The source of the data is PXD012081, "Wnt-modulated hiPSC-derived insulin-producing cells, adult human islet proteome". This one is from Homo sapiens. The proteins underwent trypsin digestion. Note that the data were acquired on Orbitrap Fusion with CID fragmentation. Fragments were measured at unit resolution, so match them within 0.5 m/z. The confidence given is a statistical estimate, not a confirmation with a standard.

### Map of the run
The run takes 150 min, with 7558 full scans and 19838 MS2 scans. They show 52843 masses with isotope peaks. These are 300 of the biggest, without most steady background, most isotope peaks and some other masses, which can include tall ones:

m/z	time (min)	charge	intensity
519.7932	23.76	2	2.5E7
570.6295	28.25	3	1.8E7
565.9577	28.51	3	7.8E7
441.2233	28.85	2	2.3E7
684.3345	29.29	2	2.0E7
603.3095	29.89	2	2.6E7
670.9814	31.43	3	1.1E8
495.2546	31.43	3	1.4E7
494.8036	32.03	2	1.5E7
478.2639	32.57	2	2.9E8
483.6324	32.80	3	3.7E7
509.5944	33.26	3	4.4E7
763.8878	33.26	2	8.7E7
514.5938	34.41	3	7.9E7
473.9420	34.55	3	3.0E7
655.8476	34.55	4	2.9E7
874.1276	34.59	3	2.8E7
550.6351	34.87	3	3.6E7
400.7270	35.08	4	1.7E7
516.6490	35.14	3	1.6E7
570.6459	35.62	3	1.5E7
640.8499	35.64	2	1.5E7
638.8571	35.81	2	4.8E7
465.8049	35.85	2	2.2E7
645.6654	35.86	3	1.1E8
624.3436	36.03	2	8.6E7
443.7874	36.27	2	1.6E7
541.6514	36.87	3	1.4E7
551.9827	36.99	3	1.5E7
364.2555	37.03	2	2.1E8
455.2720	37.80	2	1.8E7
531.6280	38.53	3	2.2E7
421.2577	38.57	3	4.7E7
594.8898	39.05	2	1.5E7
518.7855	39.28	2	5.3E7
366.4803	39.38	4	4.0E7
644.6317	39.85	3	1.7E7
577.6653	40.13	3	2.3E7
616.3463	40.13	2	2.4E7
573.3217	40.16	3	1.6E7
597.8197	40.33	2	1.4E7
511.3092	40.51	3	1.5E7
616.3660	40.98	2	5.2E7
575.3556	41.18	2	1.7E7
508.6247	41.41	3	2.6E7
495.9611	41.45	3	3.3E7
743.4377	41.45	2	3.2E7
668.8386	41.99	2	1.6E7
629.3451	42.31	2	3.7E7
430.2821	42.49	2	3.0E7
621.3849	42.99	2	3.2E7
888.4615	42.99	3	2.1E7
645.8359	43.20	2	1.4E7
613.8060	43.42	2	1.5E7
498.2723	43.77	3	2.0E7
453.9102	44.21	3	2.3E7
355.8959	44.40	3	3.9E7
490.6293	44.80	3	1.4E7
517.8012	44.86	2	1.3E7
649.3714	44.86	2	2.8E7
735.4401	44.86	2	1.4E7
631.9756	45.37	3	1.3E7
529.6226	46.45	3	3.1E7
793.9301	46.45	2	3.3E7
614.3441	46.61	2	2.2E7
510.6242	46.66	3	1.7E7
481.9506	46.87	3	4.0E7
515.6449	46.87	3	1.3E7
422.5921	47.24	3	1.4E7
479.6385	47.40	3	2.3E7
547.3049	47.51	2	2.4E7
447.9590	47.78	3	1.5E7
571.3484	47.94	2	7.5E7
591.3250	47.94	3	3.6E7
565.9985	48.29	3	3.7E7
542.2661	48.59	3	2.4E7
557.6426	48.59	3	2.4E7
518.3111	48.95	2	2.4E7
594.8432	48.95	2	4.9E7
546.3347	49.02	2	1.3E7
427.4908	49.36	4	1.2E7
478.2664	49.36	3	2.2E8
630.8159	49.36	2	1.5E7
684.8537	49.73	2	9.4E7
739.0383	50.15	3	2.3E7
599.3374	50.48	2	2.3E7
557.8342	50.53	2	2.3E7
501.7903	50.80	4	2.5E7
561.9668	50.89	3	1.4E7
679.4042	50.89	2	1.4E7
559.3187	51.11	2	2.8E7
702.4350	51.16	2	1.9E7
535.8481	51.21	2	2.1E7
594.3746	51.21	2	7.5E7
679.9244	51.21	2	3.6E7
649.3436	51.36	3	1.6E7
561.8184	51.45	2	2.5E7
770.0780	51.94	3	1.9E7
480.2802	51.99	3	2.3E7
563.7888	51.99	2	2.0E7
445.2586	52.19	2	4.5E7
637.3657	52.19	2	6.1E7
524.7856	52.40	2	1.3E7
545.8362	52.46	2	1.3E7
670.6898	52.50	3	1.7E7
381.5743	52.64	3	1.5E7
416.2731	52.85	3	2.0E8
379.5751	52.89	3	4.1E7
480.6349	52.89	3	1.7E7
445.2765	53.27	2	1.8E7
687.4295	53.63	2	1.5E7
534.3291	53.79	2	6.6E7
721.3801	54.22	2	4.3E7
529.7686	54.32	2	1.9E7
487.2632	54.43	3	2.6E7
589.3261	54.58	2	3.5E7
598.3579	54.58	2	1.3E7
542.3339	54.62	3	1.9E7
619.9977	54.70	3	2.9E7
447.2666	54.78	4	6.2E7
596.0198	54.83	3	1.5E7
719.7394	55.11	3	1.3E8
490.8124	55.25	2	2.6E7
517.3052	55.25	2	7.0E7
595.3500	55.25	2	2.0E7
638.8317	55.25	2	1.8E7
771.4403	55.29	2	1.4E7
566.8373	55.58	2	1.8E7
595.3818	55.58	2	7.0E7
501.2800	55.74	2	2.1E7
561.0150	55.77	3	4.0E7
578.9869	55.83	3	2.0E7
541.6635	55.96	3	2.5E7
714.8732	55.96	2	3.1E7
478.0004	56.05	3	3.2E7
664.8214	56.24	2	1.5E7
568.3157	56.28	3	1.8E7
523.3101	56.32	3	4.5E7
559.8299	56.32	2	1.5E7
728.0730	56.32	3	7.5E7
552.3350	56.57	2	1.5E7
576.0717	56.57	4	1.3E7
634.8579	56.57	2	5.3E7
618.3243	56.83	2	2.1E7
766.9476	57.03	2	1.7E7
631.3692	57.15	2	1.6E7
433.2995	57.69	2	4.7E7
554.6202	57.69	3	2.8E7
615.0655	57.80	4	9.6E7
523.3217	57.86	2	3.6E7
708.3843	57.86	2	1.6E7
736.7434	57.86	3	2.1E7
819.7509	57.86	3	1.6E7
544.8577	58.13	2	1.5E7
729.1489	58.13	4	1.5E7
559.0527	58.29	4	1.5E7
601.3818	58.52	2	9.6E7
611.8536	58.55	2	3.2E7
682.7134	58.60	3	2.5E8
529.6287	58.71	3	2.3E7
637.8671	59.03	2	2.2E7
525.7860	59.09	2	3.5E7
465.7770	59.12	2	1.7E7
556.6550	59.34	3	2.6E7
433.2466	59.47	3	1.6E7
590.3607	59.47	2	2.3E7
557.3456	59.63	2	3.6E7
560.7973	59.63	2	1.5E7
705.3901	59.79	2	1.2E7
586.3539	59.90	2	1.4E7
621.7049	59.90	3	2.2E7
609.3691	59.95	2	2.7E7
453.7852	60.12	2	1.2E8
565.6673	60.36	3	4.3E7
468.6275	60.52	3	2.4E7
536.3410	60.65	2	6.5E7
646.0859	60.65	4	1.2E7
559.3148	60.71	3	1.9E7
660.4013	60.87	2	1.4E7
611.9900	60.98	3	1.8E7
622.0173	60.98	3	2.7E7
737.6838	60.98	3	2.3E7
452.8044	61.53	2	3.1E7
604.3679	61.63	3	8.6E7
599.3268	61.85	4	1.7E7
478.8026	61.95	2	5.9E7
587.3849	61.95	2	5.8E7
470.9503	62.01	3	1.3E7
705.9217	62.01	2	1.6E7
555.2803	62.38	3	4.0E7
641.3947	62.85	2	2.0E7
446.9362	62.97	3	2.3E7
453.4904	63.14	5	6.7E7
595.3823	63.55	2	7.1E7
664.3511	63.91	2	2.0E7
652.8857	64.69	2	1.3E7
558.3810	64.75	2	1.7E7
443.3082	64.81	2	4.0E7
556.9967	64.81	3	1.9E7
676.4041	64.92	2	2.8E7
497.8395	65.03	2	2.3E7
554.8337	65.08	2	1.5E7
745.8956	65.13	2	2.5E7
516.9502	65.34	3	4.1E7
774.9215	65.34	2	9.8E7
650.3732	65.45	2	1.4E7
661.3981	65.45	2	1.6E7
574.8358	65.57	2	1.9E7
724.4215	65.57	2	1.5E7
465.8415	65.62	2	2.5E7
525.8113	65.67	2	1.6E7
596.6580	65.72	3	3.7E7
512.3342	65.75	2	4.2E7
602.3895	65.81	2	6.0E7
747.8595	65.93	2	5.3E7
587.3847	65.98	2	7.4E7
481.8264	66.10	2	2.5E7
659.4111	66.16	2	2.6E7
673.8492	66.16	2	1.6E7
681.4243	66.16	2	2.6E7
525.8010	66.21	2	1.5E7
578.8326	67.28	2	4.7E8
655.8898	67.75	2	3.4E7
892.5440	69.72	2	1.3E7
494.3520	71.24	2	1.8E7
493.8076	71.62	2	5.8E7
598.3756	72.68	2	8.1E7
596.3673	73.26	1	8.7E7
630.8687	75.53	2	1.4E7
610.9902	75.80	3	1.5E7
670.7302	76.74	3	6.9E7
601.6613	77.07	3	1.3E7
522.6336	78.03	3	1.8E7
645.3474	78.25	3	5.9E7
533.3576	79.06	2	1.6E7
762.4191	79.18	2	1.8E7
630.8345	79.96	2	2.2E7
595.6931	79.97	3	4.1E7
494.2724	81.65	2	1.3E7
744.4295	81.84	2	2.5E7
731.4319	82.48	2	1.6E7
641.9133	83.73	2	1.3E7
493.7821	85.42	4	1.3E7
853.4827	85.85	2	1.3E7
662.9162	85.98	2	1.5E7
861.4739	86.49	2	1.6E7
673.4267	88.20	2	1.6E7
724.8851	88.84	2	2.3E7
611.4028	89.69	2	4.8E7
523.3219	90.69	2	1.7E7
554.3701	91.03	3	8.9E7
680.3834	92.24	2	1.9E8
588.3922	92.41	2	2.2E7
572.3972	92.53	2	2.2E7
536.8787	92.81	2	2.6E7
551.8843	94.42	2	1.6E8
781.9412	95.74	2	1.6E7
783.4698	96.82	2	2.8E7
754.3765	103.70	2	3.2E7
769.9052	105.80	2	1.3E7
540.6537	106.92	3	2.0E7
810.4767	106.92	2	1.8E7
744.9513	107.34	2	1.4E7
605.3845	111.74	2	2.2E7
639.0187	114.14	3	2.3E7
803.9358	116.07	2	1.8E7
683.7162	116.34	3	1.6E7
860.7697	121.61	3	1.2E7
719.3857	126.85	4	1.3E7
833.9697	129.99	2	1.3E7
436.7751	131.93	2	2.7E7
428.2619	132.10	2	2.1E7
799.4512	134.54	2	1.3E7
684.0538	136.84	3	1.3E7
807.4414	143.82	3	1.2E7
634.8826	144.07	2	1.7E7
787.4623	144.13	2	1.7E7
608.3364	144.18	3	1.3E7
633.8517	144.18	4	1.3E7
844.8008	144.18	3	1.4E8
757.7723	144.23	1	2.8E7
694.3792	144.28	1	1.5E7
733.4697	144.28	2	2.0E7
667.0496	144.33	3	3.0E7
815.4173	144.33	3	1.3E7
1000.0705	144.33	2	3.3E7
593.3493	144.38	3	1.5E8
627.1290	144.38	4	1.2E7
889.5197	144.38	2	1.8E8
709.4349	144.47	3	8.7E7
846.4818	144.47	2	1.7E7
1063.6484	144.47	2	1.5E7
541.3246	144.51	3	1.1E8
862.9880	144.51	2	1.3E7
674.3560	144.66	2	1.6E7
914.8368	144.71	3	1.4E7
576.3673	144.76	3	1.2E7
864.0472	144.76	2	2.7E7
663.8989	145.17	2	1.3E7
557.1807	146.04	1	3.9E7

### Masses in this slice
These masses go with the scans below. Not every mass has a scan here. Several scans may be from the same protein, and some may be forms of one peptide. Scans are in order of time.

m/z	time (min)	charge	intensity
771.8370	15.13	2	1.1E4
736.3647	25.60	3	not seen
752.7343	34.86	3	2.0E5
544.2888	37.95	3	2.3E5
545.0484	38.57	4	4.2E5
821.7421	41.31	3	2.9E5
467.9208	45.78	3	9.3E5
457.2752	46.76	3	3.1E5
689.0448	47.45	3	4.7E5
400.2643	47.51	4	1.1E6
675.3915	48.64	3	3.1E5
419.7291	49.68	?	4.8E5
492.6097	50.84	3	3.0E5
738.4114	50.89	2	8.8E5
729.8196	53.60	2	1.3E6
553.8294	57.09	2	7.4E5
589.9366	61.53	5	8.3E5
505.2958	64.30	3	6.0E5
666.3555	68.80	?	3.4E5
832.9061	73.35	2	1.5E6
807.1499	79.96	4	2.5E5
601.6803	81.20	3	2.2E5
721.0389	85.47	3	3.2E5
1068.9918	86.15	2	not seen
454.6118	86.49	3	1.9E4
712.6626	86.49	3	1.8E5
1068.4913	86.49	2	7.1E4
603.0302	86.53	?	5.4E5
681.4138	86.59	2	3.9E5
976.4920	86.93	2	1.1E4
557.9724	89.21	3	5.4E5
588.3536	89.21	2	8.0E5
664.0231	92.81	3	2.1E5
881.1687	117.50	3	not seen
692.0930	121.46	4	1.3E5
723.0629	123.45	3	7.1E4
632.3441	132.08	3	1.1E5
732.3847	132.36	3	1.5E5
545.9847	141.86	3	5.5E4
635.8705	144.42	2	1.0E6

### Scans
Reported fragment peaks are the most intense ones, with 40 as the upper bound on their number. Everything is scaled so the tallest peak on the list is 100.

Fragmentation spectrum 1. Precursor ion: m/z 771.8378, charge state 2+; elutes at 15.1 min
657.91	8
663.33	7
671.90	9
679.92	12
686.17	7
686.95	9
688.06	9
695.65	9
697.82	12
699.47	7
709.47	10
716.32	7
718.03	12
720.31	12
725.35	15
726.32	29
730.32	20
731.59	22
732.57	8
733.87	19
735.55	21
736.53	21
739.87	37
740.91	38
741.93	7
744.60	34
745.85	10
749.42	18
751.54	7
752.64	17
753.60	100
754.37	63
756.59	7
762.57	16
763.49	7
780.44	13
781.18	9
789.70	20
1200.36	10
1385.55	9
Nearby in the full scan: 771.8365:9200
Labelled peaks: 1200.36 (y9)
Hits: {"[+229.1629]-INC[+57.0215]EQC[+57.0215]SSC[+57.0215]R": "60%"}

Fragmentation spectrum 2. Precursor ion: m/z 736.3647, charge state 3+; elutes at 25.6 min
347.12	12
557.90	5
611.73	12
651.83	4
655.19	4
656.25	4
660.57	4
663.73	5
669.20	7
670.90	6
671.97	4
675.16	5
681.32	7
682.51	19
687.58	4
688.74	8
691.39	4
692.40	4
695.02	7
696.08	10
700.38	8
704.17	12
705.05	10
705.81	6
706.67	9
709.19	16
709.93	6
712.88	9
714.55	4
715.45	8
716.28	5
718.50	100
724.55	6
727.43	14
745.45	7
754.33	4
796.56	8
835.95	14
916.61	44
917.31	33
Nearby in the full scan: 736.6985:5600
Labelled peaks: no assignments
Hits: no confident match

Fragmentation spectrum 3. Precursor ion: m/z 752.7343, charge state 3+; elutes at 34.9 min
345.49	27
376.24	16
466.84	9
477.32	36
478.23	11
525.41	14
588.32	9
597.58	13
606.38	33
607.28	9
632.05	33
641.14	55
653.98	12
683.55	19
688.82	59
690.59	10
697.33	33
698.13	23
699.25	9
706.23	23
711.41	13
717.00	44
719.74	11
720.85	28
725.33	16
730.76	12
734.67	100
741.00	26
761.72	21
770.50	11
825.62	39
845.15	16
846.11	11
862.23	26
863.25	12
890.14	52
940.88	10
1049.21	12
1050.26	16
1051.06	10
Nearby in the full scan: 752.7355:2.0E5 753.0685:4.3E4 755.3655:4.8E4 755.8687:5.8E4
Labelled peaks: 376.24 (y1 +K[+229.1629]) | 477.32 (y2 +T) | 606.38 (y3 +E) | 525.41 (b8^2) | 597.58 (b10^2 +SG) | 641.14 (b11^2 +S) | 761.72 (b13^2 +LQ) | 825.62 (b14^2 +Q) | 890.14 (b15^2 +E) | 632.05 (b11-H2O^2) | 588.32 (y3-H2O or b10-H2O^2) | 697.33 (b12^2 or y11^2) | 478.23 (y2 iso1) | 607.28 (y3 iso1)
Hits: {"[+229.1629]-RSTDSSSVSGSLQQETK[+229.1629] picked at isotope +1": "95%"}

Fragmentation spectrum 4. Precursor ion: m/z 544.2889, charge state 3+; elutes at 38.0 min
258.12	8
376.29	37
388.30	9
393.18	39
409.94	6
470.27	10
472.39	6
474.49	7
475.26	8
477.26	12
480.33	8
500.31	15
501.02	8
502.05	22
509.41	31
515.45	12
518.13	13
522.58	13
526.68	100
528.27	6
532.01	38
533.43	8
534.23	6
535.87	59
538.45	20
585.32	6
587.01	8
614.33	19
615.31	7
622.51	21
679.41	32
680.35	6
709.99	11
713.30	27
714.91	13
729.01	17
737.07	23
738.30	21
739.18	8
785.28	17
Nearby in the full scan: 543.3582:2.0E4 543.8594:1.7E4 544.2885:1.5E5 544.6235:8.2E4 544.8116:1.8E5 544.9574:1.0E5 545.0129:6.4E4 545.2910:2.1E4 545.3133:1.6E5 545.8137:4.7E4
Labelled peaks: 388.30 (y3 +NVR) | 614.33 (y5 +PE) | 785.28 (y7 +GN) | 393.18 (y7^2) | 258.12 (b2^2 +[+229.1629]-ER) | 509.41 (b7^2) | 622.51 (b9^2 +PE) | 679.41 (b10^2 +N) | 729.01 (b11^2 +V) | 585.32 (b3-NH3) | 500.31 (y4-NH3 or b7-H2O^2) | 515.45 (y9^2 or b2) | 538.45 (precursor-H2O^3) | 615.31 (y5 iso1)
Hits: {"[+229.1629]-ERSPFGNPENVR": "99%"}

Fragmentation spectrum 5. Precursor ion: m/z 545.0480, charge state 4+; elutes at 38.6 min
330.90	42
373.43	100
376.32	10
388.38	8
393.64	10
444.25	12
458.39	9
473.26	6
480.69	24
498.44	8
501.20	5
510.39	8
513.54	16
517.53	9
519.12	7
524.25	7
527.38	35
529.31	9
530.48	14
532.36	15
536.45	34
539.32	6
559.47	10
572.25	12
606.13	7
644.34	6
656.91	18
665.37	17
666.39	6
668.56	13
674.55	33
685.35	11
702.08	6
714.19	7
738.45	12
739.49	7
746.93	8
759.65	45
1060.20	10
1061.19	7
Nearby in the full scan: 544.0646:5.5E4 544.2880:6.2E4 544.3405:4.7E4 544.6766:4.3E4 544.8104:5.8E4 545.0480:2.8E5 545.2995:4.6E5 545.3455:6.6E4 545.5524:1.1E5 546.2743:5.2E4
Labelled peaks: 532.36 (y2 +K[+229.1629]R) | 330.90 (y3^2 +Q) | 388.38 (y4^2 +D) | 373.43 (y7^3 +GRE) | 665.37 (y9^2 +PD) | 746.93 (y10^2 +Y) | 498.44 (y10^3) | 473.26 (b2 +[+229.1629]-DQ) | 572.25 (b3 +V) | 685.35 (b4 +I) | 702.08 (b10^2) | 759.65 (b11^2 +D) | 668.56 (b13^3 +QK[+229.1629]) | 559.47 (y7^2 or b8^2)
Hits: {"[+229.1629]-DQVIYPDGREDQK[+229.1629]R": "99%"}

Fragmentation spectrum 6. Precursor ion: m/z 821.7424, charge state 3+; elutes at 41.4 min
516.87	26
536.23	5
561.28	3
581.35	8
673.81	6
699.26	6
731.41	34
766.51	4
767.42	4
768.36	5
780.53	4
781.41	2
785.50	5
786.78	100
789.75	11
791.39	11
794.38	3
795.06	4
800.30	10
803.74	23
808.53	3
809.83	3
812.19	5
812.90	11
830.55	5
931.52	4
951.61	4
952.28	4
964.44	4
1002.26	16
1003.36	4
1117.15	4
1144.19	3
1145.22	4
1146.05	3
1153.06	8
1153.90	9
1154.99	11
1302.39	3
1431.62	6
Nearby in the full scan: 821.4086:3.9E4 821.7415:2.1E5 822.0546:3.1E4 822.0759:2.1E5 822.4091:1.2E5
Labelled peaks: 536.23 (y2 +C[+57.0215]K[+229.1629]) | 699.26 (y3 +Y) | 830.55 (y4 +M) | 931.52 (y5 +T) | 1002.26 (y6 +A) | 1302.39 (y9 +GQD) | 1431.62 (y10 +E) | 561.28 (b3 +[+229.1629]-SEN[+0.9840]) | 516.87 (b5^2 +K[+229.1629]N) | 581.35 (b6^2 +E) | 673.81 (b8^2 +GQ) | 731.41 (b9^2 +D) | 964.44 (b13^2) | 808.53 (b11-H2O^2) | 1003.36 (y6 iso1)
Hits: {"[+229.1629]-SEN[+0.9840]K[+229.1629]NEGQDATMYC[+57.0215]K[+229.1629]": "70%", "[+229.1629]-SENK[+229.1629]N[+0.9840]EGQDATMYC[+57.0215]K[+229.1629]": "25%"}

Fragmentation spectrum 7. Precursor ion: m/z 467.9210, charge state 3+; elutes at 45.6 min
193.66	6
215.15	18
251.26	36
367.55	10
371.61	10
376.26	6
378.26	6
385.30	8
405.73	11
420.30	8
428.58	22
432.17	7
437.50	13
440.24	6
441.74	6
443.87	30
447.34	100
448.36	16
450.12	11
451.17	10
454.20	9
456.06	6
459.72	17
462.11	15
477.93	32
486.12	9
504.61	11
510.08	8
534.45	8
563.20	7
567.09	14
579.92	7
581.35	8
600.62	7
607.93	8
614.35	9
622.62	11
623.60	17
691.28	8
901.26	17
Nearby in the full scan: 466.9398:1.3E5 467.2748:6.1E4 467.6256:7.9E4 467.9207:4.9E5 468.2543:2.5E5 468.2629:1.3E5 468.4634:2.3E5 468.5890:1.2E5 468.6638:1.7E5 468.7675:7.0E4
Labelled peaks: 563.20 (y4) | 691.28 (y5 +Q) | 901.26 (y7 +PL) | 193.66 (b1^2 +[+229.1629]-R) | 251.26 (b2^2 +D) | 420.30 (b5^2 +PLQ) | 477.93 (b6^2 +D) | 534.45 (b7^2 +I) | 614.35 (b8^2 +C[+57.0215]) | 581.35 (b3-NH3) | 462.11 (precursor-H2O^3)
Hits: {"[+229.1629]-RDPLQDIC[+57.0215]R": "99%"}

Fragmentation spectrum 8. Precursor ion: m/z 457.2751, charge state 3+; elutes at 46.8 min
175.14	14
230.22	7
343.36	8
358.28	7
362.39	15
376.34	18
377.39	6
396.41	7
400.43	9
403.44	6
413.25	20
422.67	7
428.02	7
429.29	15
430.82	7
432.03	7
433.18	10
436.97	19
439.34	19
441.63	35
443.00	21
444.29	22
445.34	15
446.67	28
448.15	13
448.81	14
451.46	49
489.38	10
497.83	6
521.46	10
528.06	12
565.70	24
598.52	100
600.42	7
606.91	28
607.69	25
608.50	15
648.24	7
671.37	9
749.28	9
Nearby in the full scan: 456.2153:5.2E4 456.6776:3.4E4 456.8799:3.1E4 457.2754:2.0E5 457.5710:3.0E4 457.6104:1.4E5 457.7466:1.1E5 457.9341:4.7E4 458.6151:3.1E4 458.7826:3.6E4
Labelled peaks: 175.14 (y1 +R) | 444.29 (y4 +PGD) | 429.29 (y8^2) | 521.46 (y10^2 +AL) | 400.43 (b2 +[+229.1629]-VA) | 671.37 (b5 +LSA) | 598.52 (b10^2) | 451.46 (precursor-H2O^3)
Hits: {"[+229.1629]-VALSAVRPGDR": "99%"}

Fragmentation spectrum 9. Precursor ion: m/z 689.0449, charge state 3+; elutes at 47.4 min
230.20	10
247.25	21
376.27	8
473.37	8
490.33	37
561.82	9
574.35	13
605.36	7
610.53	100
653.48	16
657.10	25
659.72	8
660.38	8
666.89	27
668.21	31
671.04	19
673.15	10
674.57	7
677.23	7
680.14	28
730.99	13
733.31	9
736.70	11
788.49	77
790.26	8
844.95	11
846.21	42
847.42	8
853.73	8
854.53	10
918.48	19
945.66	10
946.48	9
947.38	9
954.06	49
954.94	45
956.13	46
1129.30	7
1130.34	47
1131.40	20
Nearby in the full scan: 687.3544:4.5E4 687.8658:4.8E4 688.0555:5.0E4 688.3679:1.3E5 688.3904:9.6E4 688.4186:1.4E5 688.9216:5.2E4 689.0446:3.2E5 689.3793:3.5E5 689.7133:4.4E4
Labelled peaks: 376.27 (y1 +K[+229.1629]) | 490.33 (y2 +N) | 605.36 (y3 +D) | 733.31 (y4 +Q) | 660.38 (y7^2 +K[+229.1629]DI) | 790.26 (y9^2 +ME) | 853.73 (y10^2 +Q) | 610.53 (b6^2) | 666.89 (b7^2 +I) | 730.99 (b8^2 +Q) | 788.49 (b9^2 +D) | 473.37 (y2-NH3)
Hits: {"[+229.1629]-EQMEK[+229.1629]DIQDNK[+229.1629]": "99%"}

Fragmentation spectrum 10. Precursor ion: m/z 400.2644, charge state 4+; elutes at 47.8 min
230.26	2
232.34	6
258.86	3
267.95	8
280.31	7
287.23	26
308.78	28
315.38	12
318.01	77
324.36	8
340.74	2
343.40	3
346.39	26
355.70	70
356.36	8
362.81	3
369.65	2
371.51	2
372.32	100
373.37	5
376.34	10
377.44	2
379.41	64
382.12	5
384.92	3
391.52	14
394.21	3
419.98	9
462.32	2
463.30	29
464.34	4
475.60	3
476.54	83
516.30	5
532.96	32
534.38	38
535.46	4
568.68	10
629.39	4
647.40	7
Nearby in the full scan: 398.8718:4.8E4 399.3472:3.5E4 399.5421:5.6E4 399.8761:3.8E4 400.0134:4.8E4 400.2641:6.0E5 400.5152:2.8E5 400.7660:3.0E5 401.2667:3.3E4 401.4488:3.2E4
Labelled peaks: 376.34 (y1 +K[+229.1629]) | 463.30 (y2 +S) | 534.38 (y3 +A) | 267.95 (y3^2) | 647.40 (y4 +L) | 324.36 (y4^2) | 362.81 (b2^2 +[+229.1629]-K[+229.1629]H) | 419.98 (b3^2 +N) | 476.54 (b4^2 +L) | 318.01 (b4^3) | 532.96 (b5^2 +L) | 355.70 (b5^3) | 568.68 (b6^2 +A) | 379.41 (b6^3) | 516.30 (y3-H2O) | 315.38 (y4-H2O^2) | 377.44 (y1 iso1) | 464.34 (y2 iso1) | 535.46 (y3 iso1)
Hits: {"[+229.1629]-K[+229.1629]HNLLASK[+229.1629]": "99%"}

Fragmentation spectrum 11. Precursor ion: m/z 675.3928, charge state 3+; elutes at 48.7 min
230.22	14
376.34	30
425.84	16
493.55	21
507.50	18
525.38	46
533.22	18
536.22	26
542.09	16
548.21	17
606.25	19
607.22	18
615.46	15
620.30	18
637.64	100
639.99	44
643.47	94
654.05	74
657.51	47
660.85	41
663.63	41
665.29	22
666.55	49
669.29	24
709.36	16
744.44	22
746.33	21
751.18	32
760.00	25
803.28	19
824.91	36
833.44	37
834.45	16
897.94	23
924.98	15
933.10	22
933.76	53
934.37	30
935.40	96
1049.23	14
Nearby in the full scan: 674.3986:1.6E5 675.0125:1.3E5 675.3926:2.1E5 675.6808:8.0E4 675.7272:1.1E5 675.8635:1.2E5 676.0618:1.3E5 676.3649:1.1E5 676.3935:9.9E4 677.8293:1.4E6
Labelled peaks: 376.34 (y1 +K[+229.1629]) | 637.64 (y8^2) | 709.36 (y10^2 +GS) | 760.00 (y11^2 +T) | 833.44 (y12^2 +F) | 824.91 (b12^2) | 751.18 (b5 or y11-H2O^2)
Hits: {"[+229.1629]-EFTGSPPSSATK[+229.1629]K[+229.1629]": "99%"}

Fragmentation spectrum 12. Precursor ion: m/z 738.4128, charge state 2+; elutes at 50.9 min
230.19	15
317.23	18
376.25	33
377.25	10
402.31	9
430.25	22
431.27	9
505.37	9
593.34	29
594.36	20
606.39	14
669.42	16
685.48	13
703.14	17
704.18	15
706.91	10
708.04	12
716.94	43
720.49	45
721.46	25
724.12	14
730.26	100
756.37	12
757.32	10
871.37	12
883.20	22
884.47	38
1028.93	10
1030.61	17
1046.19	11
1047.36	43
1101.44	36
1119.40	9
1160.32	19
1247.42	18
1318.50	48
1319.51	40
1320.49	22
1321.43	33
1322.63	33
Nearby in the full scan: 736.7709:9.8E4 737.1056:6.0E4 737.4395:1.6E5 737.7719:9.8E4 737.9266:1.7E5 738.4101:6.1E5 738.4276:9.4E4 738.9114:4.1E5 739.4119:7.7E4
Labelled peaks: 376.25 (y1 +K[+229.1629]) | 505.37 (y2 +E) | 606.39 (y3 +T) | 720.49 (y4 +N) | 317.23 (b1 +[+229.1629]-S) | 430.25 (b2 +L) | 593.34 (b3 +Y) | 756.37 (b4 +Y) | 402.31 (a2) | 730.26 (precursor-NH3^2) | 377.25 (y1 iso1) | 721.46 (y4 iso1)
Hits: {"[+229.1629]-SLYYNTEK[+229.1629]": "99%"}

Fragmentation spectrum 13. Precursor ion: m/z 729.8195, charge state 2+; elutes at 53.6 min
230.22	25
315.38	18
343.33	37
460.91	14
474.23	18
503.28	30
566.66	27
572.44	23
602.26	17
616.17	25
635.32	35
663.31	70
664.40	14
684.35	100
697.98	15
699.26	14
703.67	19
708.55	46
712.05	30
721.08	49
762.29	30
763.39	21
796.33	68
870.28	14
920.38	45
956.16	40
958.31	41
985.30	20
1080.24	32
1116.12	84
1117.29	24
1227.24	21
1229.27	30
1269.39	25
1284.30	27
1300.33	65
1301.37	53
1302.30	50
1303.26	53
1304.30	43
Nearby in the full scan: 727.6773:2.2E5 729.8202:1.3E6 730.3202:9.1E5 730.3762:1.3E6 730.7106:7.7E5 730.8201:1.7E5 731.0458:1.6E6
Labelled peaks: 699.26 (y5) | 796.33 (y6 +P) | 956.16 (y7 +C[+57.0215]) | 1116.12 (y8 +C[+57.0215]) | 343.33 (b1 +[+229.1629]-L) | 503.28 (b2 +C[+57.0215]) | 663.31 (b3 +C[+57.0215]) | 920.38 (b5 +PC[+57.0215]) | 1080.24 (b6 +C[+57.0215]) | 1227.24 (b7 +F) | 1284.30 (b8 +G) | 315.38 (a1) | 635.32 (a3) | 721.08 (precursor-H2O^2) | 664.40 (b3 iso1) | 1117.29 (y8 iso1)
Hits: {"[+229.1629]-LC[+57.0215]C[+57.0215]PC[+57.0215]C[+57.0215]FGR": "99%"}

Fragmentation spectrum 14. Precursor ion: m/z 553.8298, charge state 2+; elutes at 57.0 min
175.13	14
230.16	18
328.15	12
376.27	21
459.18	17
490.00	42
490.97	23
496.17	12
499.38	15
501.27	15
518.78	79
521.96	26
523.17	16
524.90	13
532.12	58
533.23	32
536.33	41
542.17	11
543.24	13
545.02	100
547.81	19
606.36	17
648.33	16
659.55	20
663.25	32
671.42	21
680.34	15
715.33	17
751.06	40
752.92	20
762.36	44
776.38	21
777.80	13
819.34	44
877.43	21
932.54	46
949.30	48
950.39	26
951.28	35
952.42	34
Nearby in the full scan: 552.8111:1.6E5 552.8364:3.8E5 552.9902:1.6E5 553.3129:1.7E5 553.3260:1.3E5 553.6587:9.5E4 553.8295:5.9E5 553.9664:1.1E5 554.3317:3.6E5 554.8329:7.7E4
Labelled peaks: 175.13 (y1 +R) | 501.27 (y5) | 648.33 (y6 +F) | 776.38 (y7 +Q) | 459.18 (b2 +[+229.1629]-TQ) | 606.36 (b3 +F) | 663.25 (b4 +G) | 762.36 (b5 +V) | 819.34 (b6 +G) | 932.54 (b7 +L) | 328.15 (y3-NH3) | 545.02 (precursor-H2O^2)
Hits: {"[+229.1629]-TQFGVGLR": "99%"}

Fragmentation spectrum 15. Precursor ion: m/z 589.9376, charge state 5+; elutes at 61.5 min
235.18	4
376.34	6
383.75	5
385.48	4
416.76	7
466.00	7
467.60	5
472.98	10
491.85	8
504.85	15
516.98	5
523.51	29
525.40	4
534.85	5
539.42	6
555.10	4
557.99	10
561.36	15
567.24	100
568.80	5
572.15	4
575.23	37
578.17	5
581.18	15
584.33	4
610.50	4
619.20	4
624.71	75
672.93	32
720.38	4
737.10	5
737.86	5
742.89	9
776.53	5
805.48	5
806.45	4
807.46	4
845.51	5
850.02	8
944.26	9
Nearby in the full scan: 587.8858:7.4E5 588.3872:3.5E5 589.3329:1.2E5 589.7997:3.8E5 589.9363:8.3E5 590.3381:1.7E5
Labelled peaks: 376.34 (y1 +K[+229.1629]) | 720.38 (y4 +TNQ[+0.9840]) | 850.02 (y11^2) | 567.24 (y11^3) | 539.42 (b7^2) | 575.23 (b8^2 +A) | 624.71 (b9^2 +V) | 742.89 (b16^3) | 561.36 (y11-H2O^3 or y11-NH3^3) | 672.93 (b10^2 or b14^3)
Hits: {"[+229.1629]-AQHVFQHAVPQEGK[+229.1629]PITNQ[+0.9840]K[+229.1629]": "55%", "[+229.1629]-AQHVFQHAVPQEGK[+229.1629]PITN[+0.9840]QK[+229.1629]": "40%"}

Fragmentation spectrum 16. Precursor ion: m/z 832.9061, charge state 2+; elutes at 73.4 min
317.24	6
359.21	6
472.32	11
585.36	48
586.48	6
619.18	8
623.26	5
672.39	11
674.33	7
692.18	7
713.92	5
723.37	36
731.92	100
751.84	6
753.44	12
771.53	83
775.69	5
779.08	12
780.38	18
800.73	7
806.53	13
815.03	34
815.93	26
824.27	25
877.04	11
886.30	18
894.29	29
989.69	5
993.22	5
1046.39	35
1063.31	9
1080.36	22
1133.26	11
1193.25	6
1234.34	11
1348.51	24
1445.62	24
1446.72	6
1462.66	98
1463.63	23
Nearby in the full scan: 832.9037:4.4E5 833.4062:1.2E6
Labelled peaks: 317.24 (y3 +NPS) | 619.18 (y6 +STN) | 779.08 (y7 +C[+57.0215]) | 894.29 (y8 +D) | 993.22 (y9 +V) | 1080.36 (y10 +S) | 1193.25 (y11 +L) | 359.21 (b1 +[+229.1629]-E) | 472.32 (b2 +I) | 585.36 (b3 +L) | 672.39 (b4 +S) | 771.53 (b5 +V) | 886.30 (b6 +D) | 1046.39 (b7 +C[+57.0215]) | 1133.26 (b8 +S) | 1234.34 (b9 +T) | 1348.51 (b10 +N) | 1462.66 (b11 +N) | 1063.31 (y10-NH3) | 753.44 (b5-H2O) | 1445.62 (b11-NH3) | 586.48 (b3 iso1) | 1446.72 (b11-NH3 iso1) | 1463.63 (b11 iso1)
Hits: {"[+229.1629]-EILSVDC[+57.0215]STNNPS": "99%"}

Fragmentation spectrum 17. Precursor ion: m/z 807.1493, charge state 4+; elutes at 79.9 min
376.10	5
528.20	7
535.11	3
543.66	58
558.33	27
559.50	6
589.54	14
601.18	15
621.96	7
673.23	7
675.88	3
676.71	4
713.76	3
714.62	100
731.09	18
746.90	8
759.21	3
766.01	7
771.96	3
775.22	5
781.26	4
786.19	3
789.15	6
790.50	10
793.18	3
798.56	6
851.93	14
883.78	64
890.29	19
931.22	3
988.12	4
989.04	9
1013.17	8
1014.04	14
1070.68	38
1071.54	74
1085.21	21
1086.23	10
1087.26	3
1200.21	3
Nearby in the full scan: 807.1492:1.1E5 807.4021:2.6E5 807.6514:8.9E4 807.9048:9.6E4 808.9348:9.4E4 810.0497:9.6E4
Labelled peaks: 558.33 (y5) | 673.23 (y6 +D) | 931.22 (y8 +EE) | 1085.21 (y10 +PG) | 543.66 (y10^2) | 601.18 (y11^2 +D) | 731.09 (y13^2 +PY) | 790.50 (b12^2) | 883.78 (b14^2 +AD) | 589.54 (b14^3) | 1071.54 (b17^2 +PYD) | 714.62 (b17^3) | 851.93 (b21^3) | 989.04 (b25^3) | 559.50 (y5 iso1) | 1086.23 (y10 iso1)
Hits: {"[+229.1629]-VLVHRPHGPELDADPYDPGEEDPAQSR": "99%"}

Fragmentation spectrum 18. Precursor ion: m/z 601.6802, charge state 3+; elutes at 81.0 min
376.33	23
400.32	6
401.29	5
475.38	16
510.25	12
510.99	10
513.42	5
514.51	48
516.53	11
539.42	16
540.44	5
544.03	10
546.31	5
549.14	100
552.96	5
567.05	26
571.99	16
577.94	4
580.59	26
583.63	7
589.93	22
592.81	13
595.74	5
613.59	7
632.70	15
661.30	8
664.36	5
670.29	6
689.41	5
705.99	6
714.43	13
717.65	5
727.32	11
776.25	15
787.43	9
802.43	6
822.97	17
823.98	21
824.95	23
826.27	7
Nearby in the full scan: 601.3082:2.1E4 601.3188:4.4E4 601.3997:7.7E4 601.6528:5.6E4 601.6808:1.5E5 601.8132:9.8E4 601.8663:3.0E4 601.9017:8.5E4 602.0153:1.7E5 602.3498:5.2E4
Labelled peaks: 376.33 (y1 +K[+229.1629]) | 514.51 (y4^2 +FFK[+229.1629]) | 571.99 (y5^2 +D) | 546.31 (b4) | 661.30 (b5 +D) | 776.25 (b6 +D) | 714.43 (b9^2 +FFK[+229.1629])
Hits: {"[+229.1629]-GSATDDFFK[+229.1629]K[+229.1629]": "90%"}

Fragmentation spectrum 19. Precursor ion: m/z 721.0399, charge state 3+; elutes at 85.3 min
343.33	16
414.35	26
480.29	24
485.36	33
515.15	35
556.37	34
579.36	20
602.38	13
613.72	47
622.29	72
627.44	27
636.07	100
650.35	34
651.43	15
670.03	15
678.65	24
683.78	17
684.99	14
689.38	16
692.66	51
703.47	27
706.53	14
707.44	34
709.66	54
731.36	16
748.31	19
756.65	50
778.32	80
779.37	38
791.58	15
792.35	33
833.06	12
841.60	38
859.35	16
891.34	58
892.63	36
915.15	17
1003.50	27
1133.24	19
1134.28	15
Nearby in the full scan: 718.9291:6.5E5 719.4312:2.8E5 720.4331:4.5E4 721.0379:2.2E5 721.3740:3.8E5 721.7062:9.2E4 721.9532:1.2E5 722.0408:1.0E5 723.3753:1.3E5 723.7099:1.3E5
Labelled peaks: 480.29 (y4) | 579.36 (y5 +V) | 650.35 (y6 +A) | 778.32 (y7 +Q) | 891.34 (y8 +L) | 602.38 (b4) | 731.36 (b5 +E) | 859.35 (b6 +Q) | 636.07 (b9^2 +C[+57.0215]NH) | 692.66 (b10^2 +L) | 756.65 (b11^2 +Q) | 792.35 (b12^2 +A) | 841.60 (b13^2 +V) | 915.15 (b14^2 +F) | 703.47 (a5) | 515.15 (b3 or y9^2) | 683.78 (b10-NH3^2 or b10-H2O^2) | 651.43 (y6 iso1) | 779.37 (y7 iso1)
Hits: {"[+229.1629]-SVVSEQC[+57.0215]NHLQAVFASR": "99%"}

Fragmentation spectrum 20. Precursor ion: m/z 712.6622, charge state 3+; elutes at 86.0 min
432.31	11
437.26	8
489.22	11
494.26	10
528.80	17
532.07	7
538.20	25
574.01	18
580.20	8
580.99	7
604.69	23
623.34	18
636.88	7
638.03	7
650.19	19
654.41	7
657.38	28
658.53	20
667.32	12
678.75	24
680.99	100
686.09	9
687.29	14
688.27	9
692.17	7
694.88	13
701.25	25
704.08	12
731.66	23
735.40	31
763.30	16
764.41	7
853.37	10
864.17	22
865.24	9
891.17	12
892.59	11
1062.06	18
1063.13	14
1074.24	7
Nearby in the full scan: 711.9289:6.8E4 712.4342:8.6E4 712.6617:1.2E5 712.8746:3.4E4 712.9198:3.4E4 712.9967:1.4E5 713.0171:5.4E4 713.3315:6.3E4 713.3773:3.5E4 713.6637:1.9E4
Labelled peaks: 650.19 (y5) | 763.30 (y6 +L) | 864.17 (y7 +T) | 538.20 (y9^2 +PL) | 701.25 (b4) | 580.20 (b8^2) | 636.88 (b9^2 +L) | 687.29 (b10^2 +T) | 528.80 (y9-H2O^2) | 489.22 (b2 or y8^2) | 764.41 (y6 iso1) | 865.24 (y7 iso1)
Hits: {"[+229.1629]-MQPDC[+57.0215]SNPLTLDEC[+57.0215]AR": "90%"}

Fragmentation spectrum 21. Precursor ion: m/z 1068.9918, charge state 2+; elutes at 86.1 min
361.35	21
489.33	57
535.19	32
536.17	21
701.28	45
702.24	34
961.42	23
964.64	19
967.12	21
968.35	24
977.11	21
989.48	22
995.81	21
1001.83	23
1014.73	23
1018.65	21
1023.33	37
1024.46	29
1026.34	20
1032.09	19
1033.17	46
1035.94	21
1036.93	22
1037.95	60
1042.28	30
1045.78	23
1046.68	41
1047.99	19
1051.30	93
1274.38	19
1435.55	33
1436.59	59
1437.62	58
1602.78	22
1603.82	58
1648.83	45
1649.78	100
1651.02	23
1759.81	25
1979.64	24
Labelled peaks: 535.19 (y4) | 1436.59 (y12) | 1648.83 (y14 +PD) | 361.35 (b1 +[+229.1629]-M) | 701.28 (b4 +QPD) | 1602.78 (b12) | 489.33 (b2 or y8^2) | 1437.62 (y12 iso1)
Hits: {"[+229.1629]-MQPDC[+57.0215]SN[+0.9840]PLTLDEC[+57.0215]AR": "55%", "[+229.1629]-MQPDC[+57.0215]SNPLTLDEC[+57.0215]AR picked at isotope +1": "15%"}

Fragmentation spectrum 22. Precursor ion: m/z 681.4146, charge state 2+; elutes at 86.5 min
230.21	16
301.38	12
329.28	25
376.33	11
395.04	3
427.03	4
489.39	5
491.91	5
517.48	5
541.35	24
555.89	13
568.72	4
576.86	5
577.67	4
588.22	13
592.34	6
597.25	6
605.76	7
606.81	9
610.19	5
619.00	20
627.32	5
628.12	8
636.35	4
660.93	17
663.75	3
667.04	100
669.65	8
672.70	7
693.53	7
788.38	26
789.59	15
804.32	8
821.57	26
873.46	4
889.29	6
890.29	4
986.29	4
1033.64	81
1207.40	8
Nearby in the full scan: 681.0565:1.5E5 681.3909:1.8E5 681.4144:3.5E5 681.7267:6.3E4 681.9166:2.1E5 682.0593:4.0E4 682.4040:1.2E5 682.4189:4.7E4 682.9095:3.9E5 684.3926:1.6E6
Labelled peaks: 376.33 (y1 +K[+229.1629]) | 489.39 (y2 +I) | 636.35 (y3 +F) | 693.53 (y4 +G) | 821.57 (y5 +Q) | 1033.64 (y7 +PD) | 517.48 (y7^2) | 329.28 (b1 +[+229.1629]-V) | 541.35 (b3 +PD) | 873.46 (b6 +QGF) | 301.38 (a1) | 672.70 (precursor-H2O^2)
Hits: {"[+229.1629]-VPDQGFIK[+229.1629]": "99%"}

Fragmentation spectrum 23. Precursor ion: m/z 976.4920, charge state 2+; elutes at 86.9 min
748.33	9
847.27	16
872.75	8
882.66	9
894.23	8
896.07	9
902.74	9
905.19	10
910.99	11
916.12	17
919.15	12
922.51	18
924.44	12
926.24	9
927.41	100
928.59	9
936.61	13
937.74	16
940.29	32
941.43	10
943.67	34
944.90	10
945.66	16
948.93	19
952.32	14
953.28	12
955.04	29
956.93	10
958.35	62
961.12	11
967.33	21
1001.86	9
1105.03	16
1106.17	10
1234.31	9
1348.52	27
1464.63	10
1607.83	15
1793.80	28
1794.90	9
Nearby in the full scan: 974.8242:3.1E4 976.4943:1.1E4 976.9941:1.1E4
Labelled peaks: 945.66 (y8) | 1348.52 (y12) | 1607.83 (y14 +C[+57.0215]V) | 748.33 (b5) | 847.27 (b6 +V) | 1234.31 (b9 +C[+57.0215]VQ) | 1464.63 (b11 +TE) | 927.41 (y8-H2O) | 967.33 (precursor-H2O^2) | 928.59 (y8-H2O iso1)
Hits: {"[+229.1629]-DC[+57.0215]VSGVC[+57.0215]VQTETVLR": "99%"}

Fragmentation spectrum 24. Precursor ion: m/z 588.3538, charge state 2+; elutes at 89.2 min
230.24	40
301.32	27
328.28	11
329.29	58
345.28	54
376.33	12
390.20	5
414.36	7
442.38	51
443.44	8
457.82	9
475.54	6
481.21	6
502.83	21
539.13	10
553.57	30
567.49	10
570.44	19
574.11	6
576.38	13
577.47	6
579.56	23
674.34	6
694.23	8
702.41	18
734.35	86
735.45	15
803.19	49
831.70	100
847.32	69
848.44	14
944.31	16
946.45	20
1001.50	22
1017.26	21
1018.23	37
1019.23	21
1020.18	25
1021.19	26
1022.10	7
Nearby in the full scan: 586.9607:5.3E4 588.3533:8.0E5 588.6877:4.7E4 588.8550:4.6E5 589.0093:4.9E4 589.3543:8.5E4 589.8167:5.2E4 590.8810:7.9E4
Labelled peaks: 345.28 (y3 +LGR) | 734.35 (y6 +PYE) | 847.32 (y7 +L) | 329.29 (b1 +[+229.1629]-V) | 442.38 (b2 +L) | 539.13 (b3 +P) | 702.41 (b4 +Y) | 831.70 (b5 +E) | 944.31 (b6 +L) | 1001.50 (b7 +G) | 328.28 (y3-NH3) | 301.32 (a1) | 414.36 (a2) | 674.34 (a4) | 579.56 (precursor-H2O^2) | 443.44 (b2 iso1) | 735.45 (y6 iso1) | 848.44 (y7 iso1)
Hits: {"[+229.1629]-VLPYELGR": "99%"}

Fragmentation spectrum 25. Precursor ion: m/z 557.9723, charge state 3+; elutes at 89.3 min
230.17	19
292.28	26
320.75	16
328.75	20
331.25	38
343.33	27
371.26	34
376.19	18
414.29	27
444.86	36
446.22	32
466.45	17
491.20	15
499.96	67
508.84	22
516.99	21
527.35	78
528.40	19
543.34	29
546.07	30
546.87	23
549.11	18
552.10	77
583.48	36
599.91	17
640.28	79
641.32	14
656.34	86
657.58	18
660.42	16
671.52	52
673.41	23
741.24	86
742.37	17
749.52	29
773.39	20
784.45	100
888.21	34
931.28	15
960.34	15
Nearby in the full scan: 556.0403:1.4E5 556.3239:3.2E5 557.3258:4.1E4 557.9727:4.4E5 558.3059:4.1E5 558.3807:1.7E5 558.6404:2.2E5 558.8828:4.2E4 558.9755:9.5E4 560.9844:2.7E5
Labelled peaks: 331.25 (y3 +GVR) | 446.22 (y4 +D) | 583.48 (y5 +H) | 292.28 (y5^2) | 640.28 (y6 +G) | 320.75 (y6^2) | 741.24 (y7 +T) | 371.26 (y7^2) | 888.21 (y8 +F) | 444.86 (y8^2) | 508.84 (y9^2 +Q) | 343.33 (b1 +[+229.1629]-L) | 414.29 (b2 +A) | 527.35 (b3 +L) | 656.34 (b4 +E) | 784.45 (b5 +Q) | 466.45 (b6^2 +F) | 516.99 (b7^2 +T) | 671.52 (b10^2 +GHD) | 749.52 (b12^2 +GV) | 552.10 (precursor-H2O^3) | 528.40 (b3 iso1) | 641.32 (y6 iso1) | 742.37 (y7 iso1)
Hits: {"[+229.1629]-LALEQFTGHDGVR": "99%"}

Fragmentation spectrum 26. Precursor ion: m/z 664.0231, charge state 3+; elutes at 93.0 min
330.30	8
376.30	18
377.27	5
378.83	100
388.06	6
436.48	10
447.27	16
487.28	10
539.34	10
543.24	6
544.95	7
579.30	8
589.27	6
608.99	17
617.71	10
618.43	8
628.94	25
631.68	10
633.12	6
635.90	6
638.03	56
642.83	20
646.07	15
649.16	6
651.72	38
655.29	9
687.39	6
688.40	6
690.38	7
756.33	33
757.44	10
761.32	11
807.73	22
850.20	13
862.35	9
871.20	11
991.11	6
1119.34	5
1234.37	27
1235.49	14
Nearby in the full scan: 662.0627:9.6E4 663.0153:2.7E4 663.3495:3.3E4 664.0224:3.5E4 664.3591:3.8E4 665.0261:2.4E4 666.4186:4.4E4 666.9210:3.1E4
Labelled peaks: 376.30 (y1 +K[+229.1629]) | 447.27 (y2 +A) | 330.30 (y4^2 +PD) | 756.33 (y5 +P) | 378.83 (y5^2) | 871.20 (y6 +D) | 436.48 (y6^2) | 543.24 (b3 +[+229.1629]-ELA) | 690.38 (b4 +F) | 761.32 (b5 +A) | 862.35 (b6 +T) | 1119.34 (b8 +EQ) | 1234.37 (b9 +D) | 617.71 (b9^2) | 487.28 (b7-H2O^2) | 608.99 (b9-H2O^2) | 377.27 (y1 iso1) | 757.44 (y5 iso1) | 1235.49 (b9 iso1)
Hits: {"[+229.1629]-ELAFATEQDPPDAK[+229.1629]": "99%"}

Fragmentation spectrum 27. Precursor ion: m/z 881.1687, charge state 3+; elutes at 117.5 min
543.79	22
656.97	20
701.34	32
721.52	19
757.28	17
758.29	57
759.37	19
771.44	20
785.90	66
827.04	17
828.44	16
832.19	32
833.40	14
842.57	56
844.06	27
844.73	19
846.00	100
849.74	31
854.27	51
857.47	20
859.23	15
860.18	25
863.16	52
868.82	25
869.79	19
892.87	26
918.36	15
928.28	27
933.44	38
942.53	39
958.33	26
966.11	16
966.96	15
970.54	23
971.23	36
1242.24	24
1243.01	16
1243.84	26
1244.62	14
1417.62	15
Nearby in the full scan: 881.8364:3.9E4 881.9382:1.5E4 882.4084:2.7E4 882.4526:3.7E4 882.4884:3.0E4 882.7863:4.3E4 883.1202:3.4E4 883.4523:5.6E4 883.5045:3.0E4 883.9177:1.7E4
Labelled peaks: 701.34 (y4) | 758.29 (y5 +G) | 857.47 (y6 +V) | 958.33 (y7 +T) | 543.79 (b6^2) | 721.52 (b9^2 +PEE) | 785.90 (b10^2 +E) | 842.57 (b11^2 +I) | 892.87 (b12^2 +T) | 942.53 (b13^2 +V) | 971.23 (b14^2 +G) | 933.44 (b13-H2O^2) | 656.97 (b8^2 or y10-NH3^2) | 759.37 (y5 iso1)
Hits: {"[+229.1629]-EAGELK[+229.1629]PEEEITVGPVQ[+0.9840]K[+229.1629]": "85%"}

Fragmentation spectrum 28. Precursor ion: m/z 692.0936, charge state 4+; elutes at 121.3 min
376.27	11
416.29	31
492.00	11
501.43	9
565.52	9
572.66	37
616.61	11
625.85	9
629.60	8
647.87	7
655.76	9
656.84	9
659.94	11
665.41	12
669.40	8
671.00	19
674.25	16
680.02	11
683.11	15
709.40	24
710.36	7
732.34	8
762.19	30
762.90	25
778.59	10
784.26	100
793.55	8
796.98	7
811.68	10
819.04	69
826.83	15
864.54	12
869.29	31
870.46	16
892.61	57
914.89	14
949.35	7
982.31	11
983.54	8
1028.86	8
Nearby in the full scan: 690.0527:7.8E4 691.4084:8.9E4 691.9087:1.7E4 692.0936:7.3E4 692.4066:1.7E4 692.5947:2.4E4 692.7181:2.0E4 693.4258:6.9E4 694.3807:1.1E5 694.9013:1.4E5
Labelled peaks: 501.43 (y4) | 709.40 (y6 +HA) | 982.31 (y8 +IC[+57.0215]) | 492.00 (y8^2) | 565.52 (y9^2 +F) | 811.68 (y13^2) | 784.26 (y19^3) | 416.29 (b2 +[+229.1629]-AD) | 762.19 (b11^2) | 819.04 (b12^2 +I) | 892.61 (b13^2 +F) | 949.35 (b14^2 +I) | 1028.86 (b15^2 +C[+57.0215]) | 732.34 (b16^3 +H) | 826.83 (b19^3 +ANV) | 864.54 (b20^3 +I) | 572.66 (b8^2 or y5) | 869.29 (y7 or y14^2) | 710.36 (y6 iso1)
Hits: {"[+229.1629]-ADARQEEDSYEIFIC[+57.0215]HANVIR": "99%"}

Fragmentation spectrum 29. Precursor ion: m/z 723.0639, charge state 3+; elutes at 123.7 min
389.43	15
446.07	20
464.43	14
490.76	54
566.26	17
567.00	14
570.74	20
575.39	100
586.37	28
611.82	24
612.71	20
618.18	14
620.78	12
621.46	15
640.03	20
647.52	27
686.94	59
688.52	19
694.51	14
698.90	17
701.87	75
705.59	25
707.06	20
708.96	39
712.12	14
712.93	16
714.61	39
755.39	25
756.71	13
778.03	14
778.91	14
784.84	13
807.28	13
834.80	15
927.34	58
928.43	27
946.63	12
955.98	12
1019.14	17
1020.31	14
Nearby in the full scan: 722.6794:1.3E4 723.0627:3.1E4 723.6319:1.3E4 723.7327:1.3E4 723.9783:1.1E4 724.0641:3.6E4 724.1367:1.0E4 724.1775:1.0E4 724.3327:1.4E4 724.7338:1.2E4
Labelled peaks: 927.34 (y9) | 464.43 (y9^2) | 686.94 (y13^2) | 575.39 (y16^3 +HLT) | 694.51 (b4) | 490.76 (b7^2 +TLA) | 620.78 (b9^2 +C[+57.0215]T) | 755.39 (y7-H2O) | 784.84 (b13^2 or y15-H2O^2) | 928.43 (y9 iso1)
Hits: {"[+229.1629]-VDHLTLAC[+57.0215]TPGSSPTLLR": "90%"}

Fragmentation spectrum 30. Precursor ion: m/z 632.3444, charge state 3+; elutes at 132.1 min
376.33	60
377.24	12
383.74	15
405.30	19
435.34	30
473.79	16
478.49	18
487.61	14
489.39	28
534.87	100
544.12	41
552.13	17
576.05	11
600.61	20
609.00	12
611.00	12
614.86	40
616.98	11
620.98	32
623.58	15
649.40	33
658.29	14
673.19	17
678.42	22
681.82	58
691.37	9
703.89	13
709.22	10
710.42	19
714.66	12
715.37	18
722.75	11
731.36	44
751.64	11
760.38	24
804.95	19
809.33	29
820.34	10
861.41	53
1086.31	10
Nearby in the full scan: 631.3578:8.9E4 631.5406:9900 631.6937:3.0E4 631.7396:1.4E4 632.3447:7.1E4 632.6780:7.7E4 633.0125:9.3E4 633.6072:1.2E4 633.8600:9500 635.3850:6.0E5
Labelled peaks: 376.33 (y1 +K[+229.1629]) | 489.39 (y2 +L) | 649.40 (y3 +C[+57.0215]) | 809.33 (y4 +C[+57.0215]) | 405.30 (y4^2) | 678.42 (b4) | 487.61 (b7^2 +PPT) | 544.12 (b8^2 +L) | 703.89 (b10^2 +C[+57.0215]C[+57.0215]) | 760.38 (b11^2 +L) | 478.49 (b7-H2O^2) | 534.87 (b8-H2O^2) | 614.86 (b9-H2O^2) | 751.64 (b11-H2O^2 or y11^2) | 377.24 (y1 iso1)
Hits: {"[+229.1629]-YEVGPPTLC[+57.0215]C[+57.0215]LK[+229.1629]": "99%"}

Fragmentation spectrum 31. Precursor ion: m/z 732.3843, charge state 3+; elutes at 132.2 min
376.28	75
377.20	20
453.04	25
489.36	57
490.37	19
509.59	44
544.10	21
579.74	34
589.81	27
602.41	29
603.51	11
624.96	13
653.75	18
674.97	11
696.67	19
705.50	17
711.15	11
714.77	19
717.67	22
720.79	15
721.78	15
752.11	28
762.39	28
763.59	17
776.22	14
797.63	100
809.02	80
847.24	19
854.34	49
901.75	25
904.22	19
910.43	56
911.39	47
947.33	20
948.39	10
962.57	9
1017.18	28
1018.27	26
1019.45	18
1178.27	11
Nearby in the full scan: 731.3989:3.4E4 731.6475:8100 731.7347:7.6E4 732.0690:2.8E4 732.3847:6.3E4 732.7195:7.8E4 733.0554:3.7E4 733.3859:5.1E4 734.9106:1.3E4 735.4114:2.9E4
Labelled peaks: 376.28 (y1 +K[+229.1629]) | 489.36 (y2 +L) | 602.41 (y3 +I) | 762.39 (y4 +C[+57.0215]) | 947.33 (y6 +GQ) | 589.81 (y8^2 +C[+57.0215]A) | 674.97 (y10^2 +GL) | 776.22 (b6) | 847.24 (b7 +A) | 904.22 (b8 +G) | 453.04 (b8^2) | 624.96 (b11^2 +LC[+57.0215]A) | 653.75 (b12^2 +G) | 717.67 (b13^2 +Q) | 797.63 (b14^2 +C[+57.0215]) | 854.34 (b15^2 +I) | 910.43 (b16^2 +L) | 509.59 (b9^2 or y7^2) | 377.20 (y1 iso1) | 490.37 (y2 iso1) | 603.51 (y3 iso1) | 763.59 (y4 iso1) | 948.39 (y6 iso1)
Hits: {"[+229.1629]-GSEAMAAGLC[+57.0215]AGQC[+57.0215]ILK[+229.1629]": "99%"}

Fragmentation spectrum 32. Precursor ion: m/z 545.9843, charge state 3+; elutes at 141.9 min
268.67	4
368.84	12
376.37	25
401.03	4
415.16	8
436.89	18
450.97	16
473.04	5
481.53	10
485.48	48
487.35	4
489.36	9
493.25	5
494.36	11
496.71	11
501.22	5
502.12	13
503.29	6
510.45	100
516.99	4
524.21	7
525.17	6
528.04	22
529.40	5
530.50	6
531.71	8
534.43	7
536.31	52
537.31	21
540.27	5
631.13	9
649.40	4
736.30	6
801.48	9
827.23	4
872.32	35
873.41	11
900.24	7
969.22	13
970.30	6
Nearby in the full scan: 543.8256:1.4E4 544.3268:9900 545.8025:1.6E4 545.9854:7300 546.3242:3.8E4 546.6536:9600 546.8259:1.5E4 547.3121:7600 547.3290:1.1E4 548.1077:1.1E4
Labelled peaks: 376.37 (y1 +K[+229.1629]) | 536.31 (y2 +C[+57.0215]) | 268.67 (y2^2) | 649.40 (y3 +I) | 736.30 (y4 +S) | 368.84 (y4^2) | 801.48 (b5) | 450.97 (b6^2 +V) | 494.36 (b7^2 +S) | 530.50 (y7-H2O^2) | 485.48 (b7-H2O^2) | 540.27 (precursor-H2O^3) | 537.31 (y2 iso1)
Hits: {"[+229.1629]-ELSELVSIC[+57.0215]K[+229.1629]": "99%"}

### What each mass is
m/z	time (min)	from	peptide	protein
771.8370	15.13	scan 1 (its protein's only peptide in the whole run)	[+229.1629]-INC[+57.0215]EQC[+57.0215]SSC[+57.0215]R (uncertain)	CXXC5, if the peptide is right (rests on one peptide)
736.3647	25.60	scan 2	unknown	-
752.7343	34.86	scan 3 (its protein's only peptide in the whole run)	[+229.1629]-RSTDSSSVSGSLQQETK[+229.1629] picked at isotope +1	CAAP1 (rests on one peptide)
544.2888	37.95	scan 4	[+229.1629]-ERSPFGNPENVR	DOCK6
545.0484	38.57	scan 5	[+229.1629]-DQVIYPDGREDQK[+229.1629]R	ABCD3
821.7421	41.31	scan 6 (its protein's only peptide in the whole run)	[+229.1629]-SEN[+0.9840]K[+229.1629]NEGQDATMYC[+57.0215]K[+229.1629] (site uncertain)	NPTN (rests on one peptide)
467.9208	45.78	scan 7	[+229.1629]-RDPLQDIC[+57.0215]R	PGM2L1
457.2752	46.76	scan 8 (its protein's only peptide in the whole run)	[+229.1629]-VALSAVRPGDR	IHH (rests on one peptide)
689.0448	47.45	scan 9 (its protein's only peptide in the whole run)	[+229.1629]-EQMEK[+229.1629]DIQDNK[+229.1629]	DLG3 (rests on one peptide)
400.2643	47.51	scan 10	[+229.1629]-K[+229.1629]HNLLASK[+229.1629]	SPTBN1
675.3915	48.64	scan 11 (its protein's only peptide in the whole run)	[+229.1629]-EFTGSPPSSATK[+229.1629]K[+229.1629]	TBC1D5 (rests on one peptide)
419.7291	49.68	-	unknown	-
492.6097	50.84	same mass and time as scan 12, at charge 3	[+229.1629]-SLYYNTEK[+229.1629]	NAA16
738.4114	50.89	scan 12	[+229.1629]-SLYYNTEK[+229.1629]	NAA16
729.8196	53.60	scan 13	[+229.1629]-LC[+57.0215]C[+57.0215]PC[+57.0215]C[+57.0215]FGR	PI4K2A
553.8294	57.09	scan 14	[+229.1629]-TQFGVGLR	KIAA0319L
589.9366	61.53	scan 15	[+229.1629]-AQHVFQHAVPQEGK[+229.1629]PITNQ[+0.9840]K[+229.1629] (site uncertain)	BLMH
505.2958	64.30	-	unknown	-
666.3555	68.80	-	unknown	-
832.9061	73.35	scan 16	[+229.1629]-EILSVDC[+57.0215]STNNPS	CLU
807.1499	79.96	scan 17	[+229.1629]-VLVHRPHGPELDADPYDPGEEDPAQSR	NOC4L
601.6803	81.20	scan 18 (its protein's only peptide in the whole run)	[+229.1629]-GSATDDFFK[+229.1629]K[+229.1629]	EPS15L1 (rests on one peptide)
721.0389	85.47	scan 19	[+229.1629]-SVVSEQC[+57.0215]NHLQAVFASR	GPC4
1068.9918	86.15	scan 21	[+229.1629]-MQPDC[+57.0215]SN[+0.9840]PLTLDEC[+57.0215]AR (uncertain)	TFIP11, if the peptide is right
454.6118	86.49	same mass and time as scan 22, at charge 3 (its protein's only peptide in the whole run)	[+229.1629]-VPDQGFIK[+229.1629]	SPRR3 (rests on one peptide)
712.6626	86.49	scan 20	[+229.1629]-MQPDC[+57.0215]SNPLTLDEC[+57.0215]AR	TFIP11
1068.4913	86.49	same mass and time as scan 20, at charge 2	[+229.1629]-MQPDC[+57.0215]SNPLTLDEC[+57.0215]AR	TFIP11
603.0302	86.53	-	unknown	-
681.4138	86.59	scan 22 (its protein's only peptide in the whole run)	[+229.1629]-VPDQGFIK[+229.1629]	SPRR3 (rests on one peptide)
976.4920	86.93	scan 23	[+229.1629]-DC[+57.0215]VSGVC[+57.0215]VQTETVLR	EEF2
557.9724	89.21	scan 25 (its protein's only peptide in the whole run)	[+229.1629]-LALEQFTGHDGVR	TECPR1 (rests on one peptide)
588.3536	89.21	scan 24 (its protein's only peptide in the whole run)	[+229.1629]-VLPYELGR	CNOT6L (rests on one peptide)
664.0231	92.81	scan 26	[+229.1629]-ELAFATEQDPPDAK[+229.1629]	DOCK6
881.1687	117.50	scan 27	[+229.1629]-EAGELK[+229.1629]PEEEITVGPVQ[+0.9840]K[+229.1629]	COPB1
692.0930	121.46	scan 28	[+229.1629]-ADARQEEDSYEIFIC[+57.0215]HANVIR	PGAM5
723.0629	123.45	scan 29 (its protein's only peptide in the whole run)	[+229.1629]-VDHLTLAC[+57.0215]TPGSSPTLLR	HPDL (rests on one peptide)
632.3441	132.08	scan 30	[+229.1629]-YEVGPPTLC[+57.0215]C[+57.0215]LK[+229.1629]	BRWD1 (or a close relative)
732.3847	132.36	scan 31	[+229.1629]-GSEAMAAGLC[+57.0215]AGQC[+57.0215]ILK[+229.1629]	PREX1
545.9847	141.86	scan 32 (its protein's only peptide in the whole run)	[+229.1629]-ELSELVSIC[+57.0215]K[+229.1629]	PLCL2 (rests on one peptide)
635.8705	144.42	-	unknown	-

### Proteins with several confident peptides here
- Scans 4 and 26: 2 peptides of Dedicator of cytokinesis protein 6 (DOCK6, Q96HP0). These scans cover residues 1341-1352 and 1915-1928 of its 2047 residues.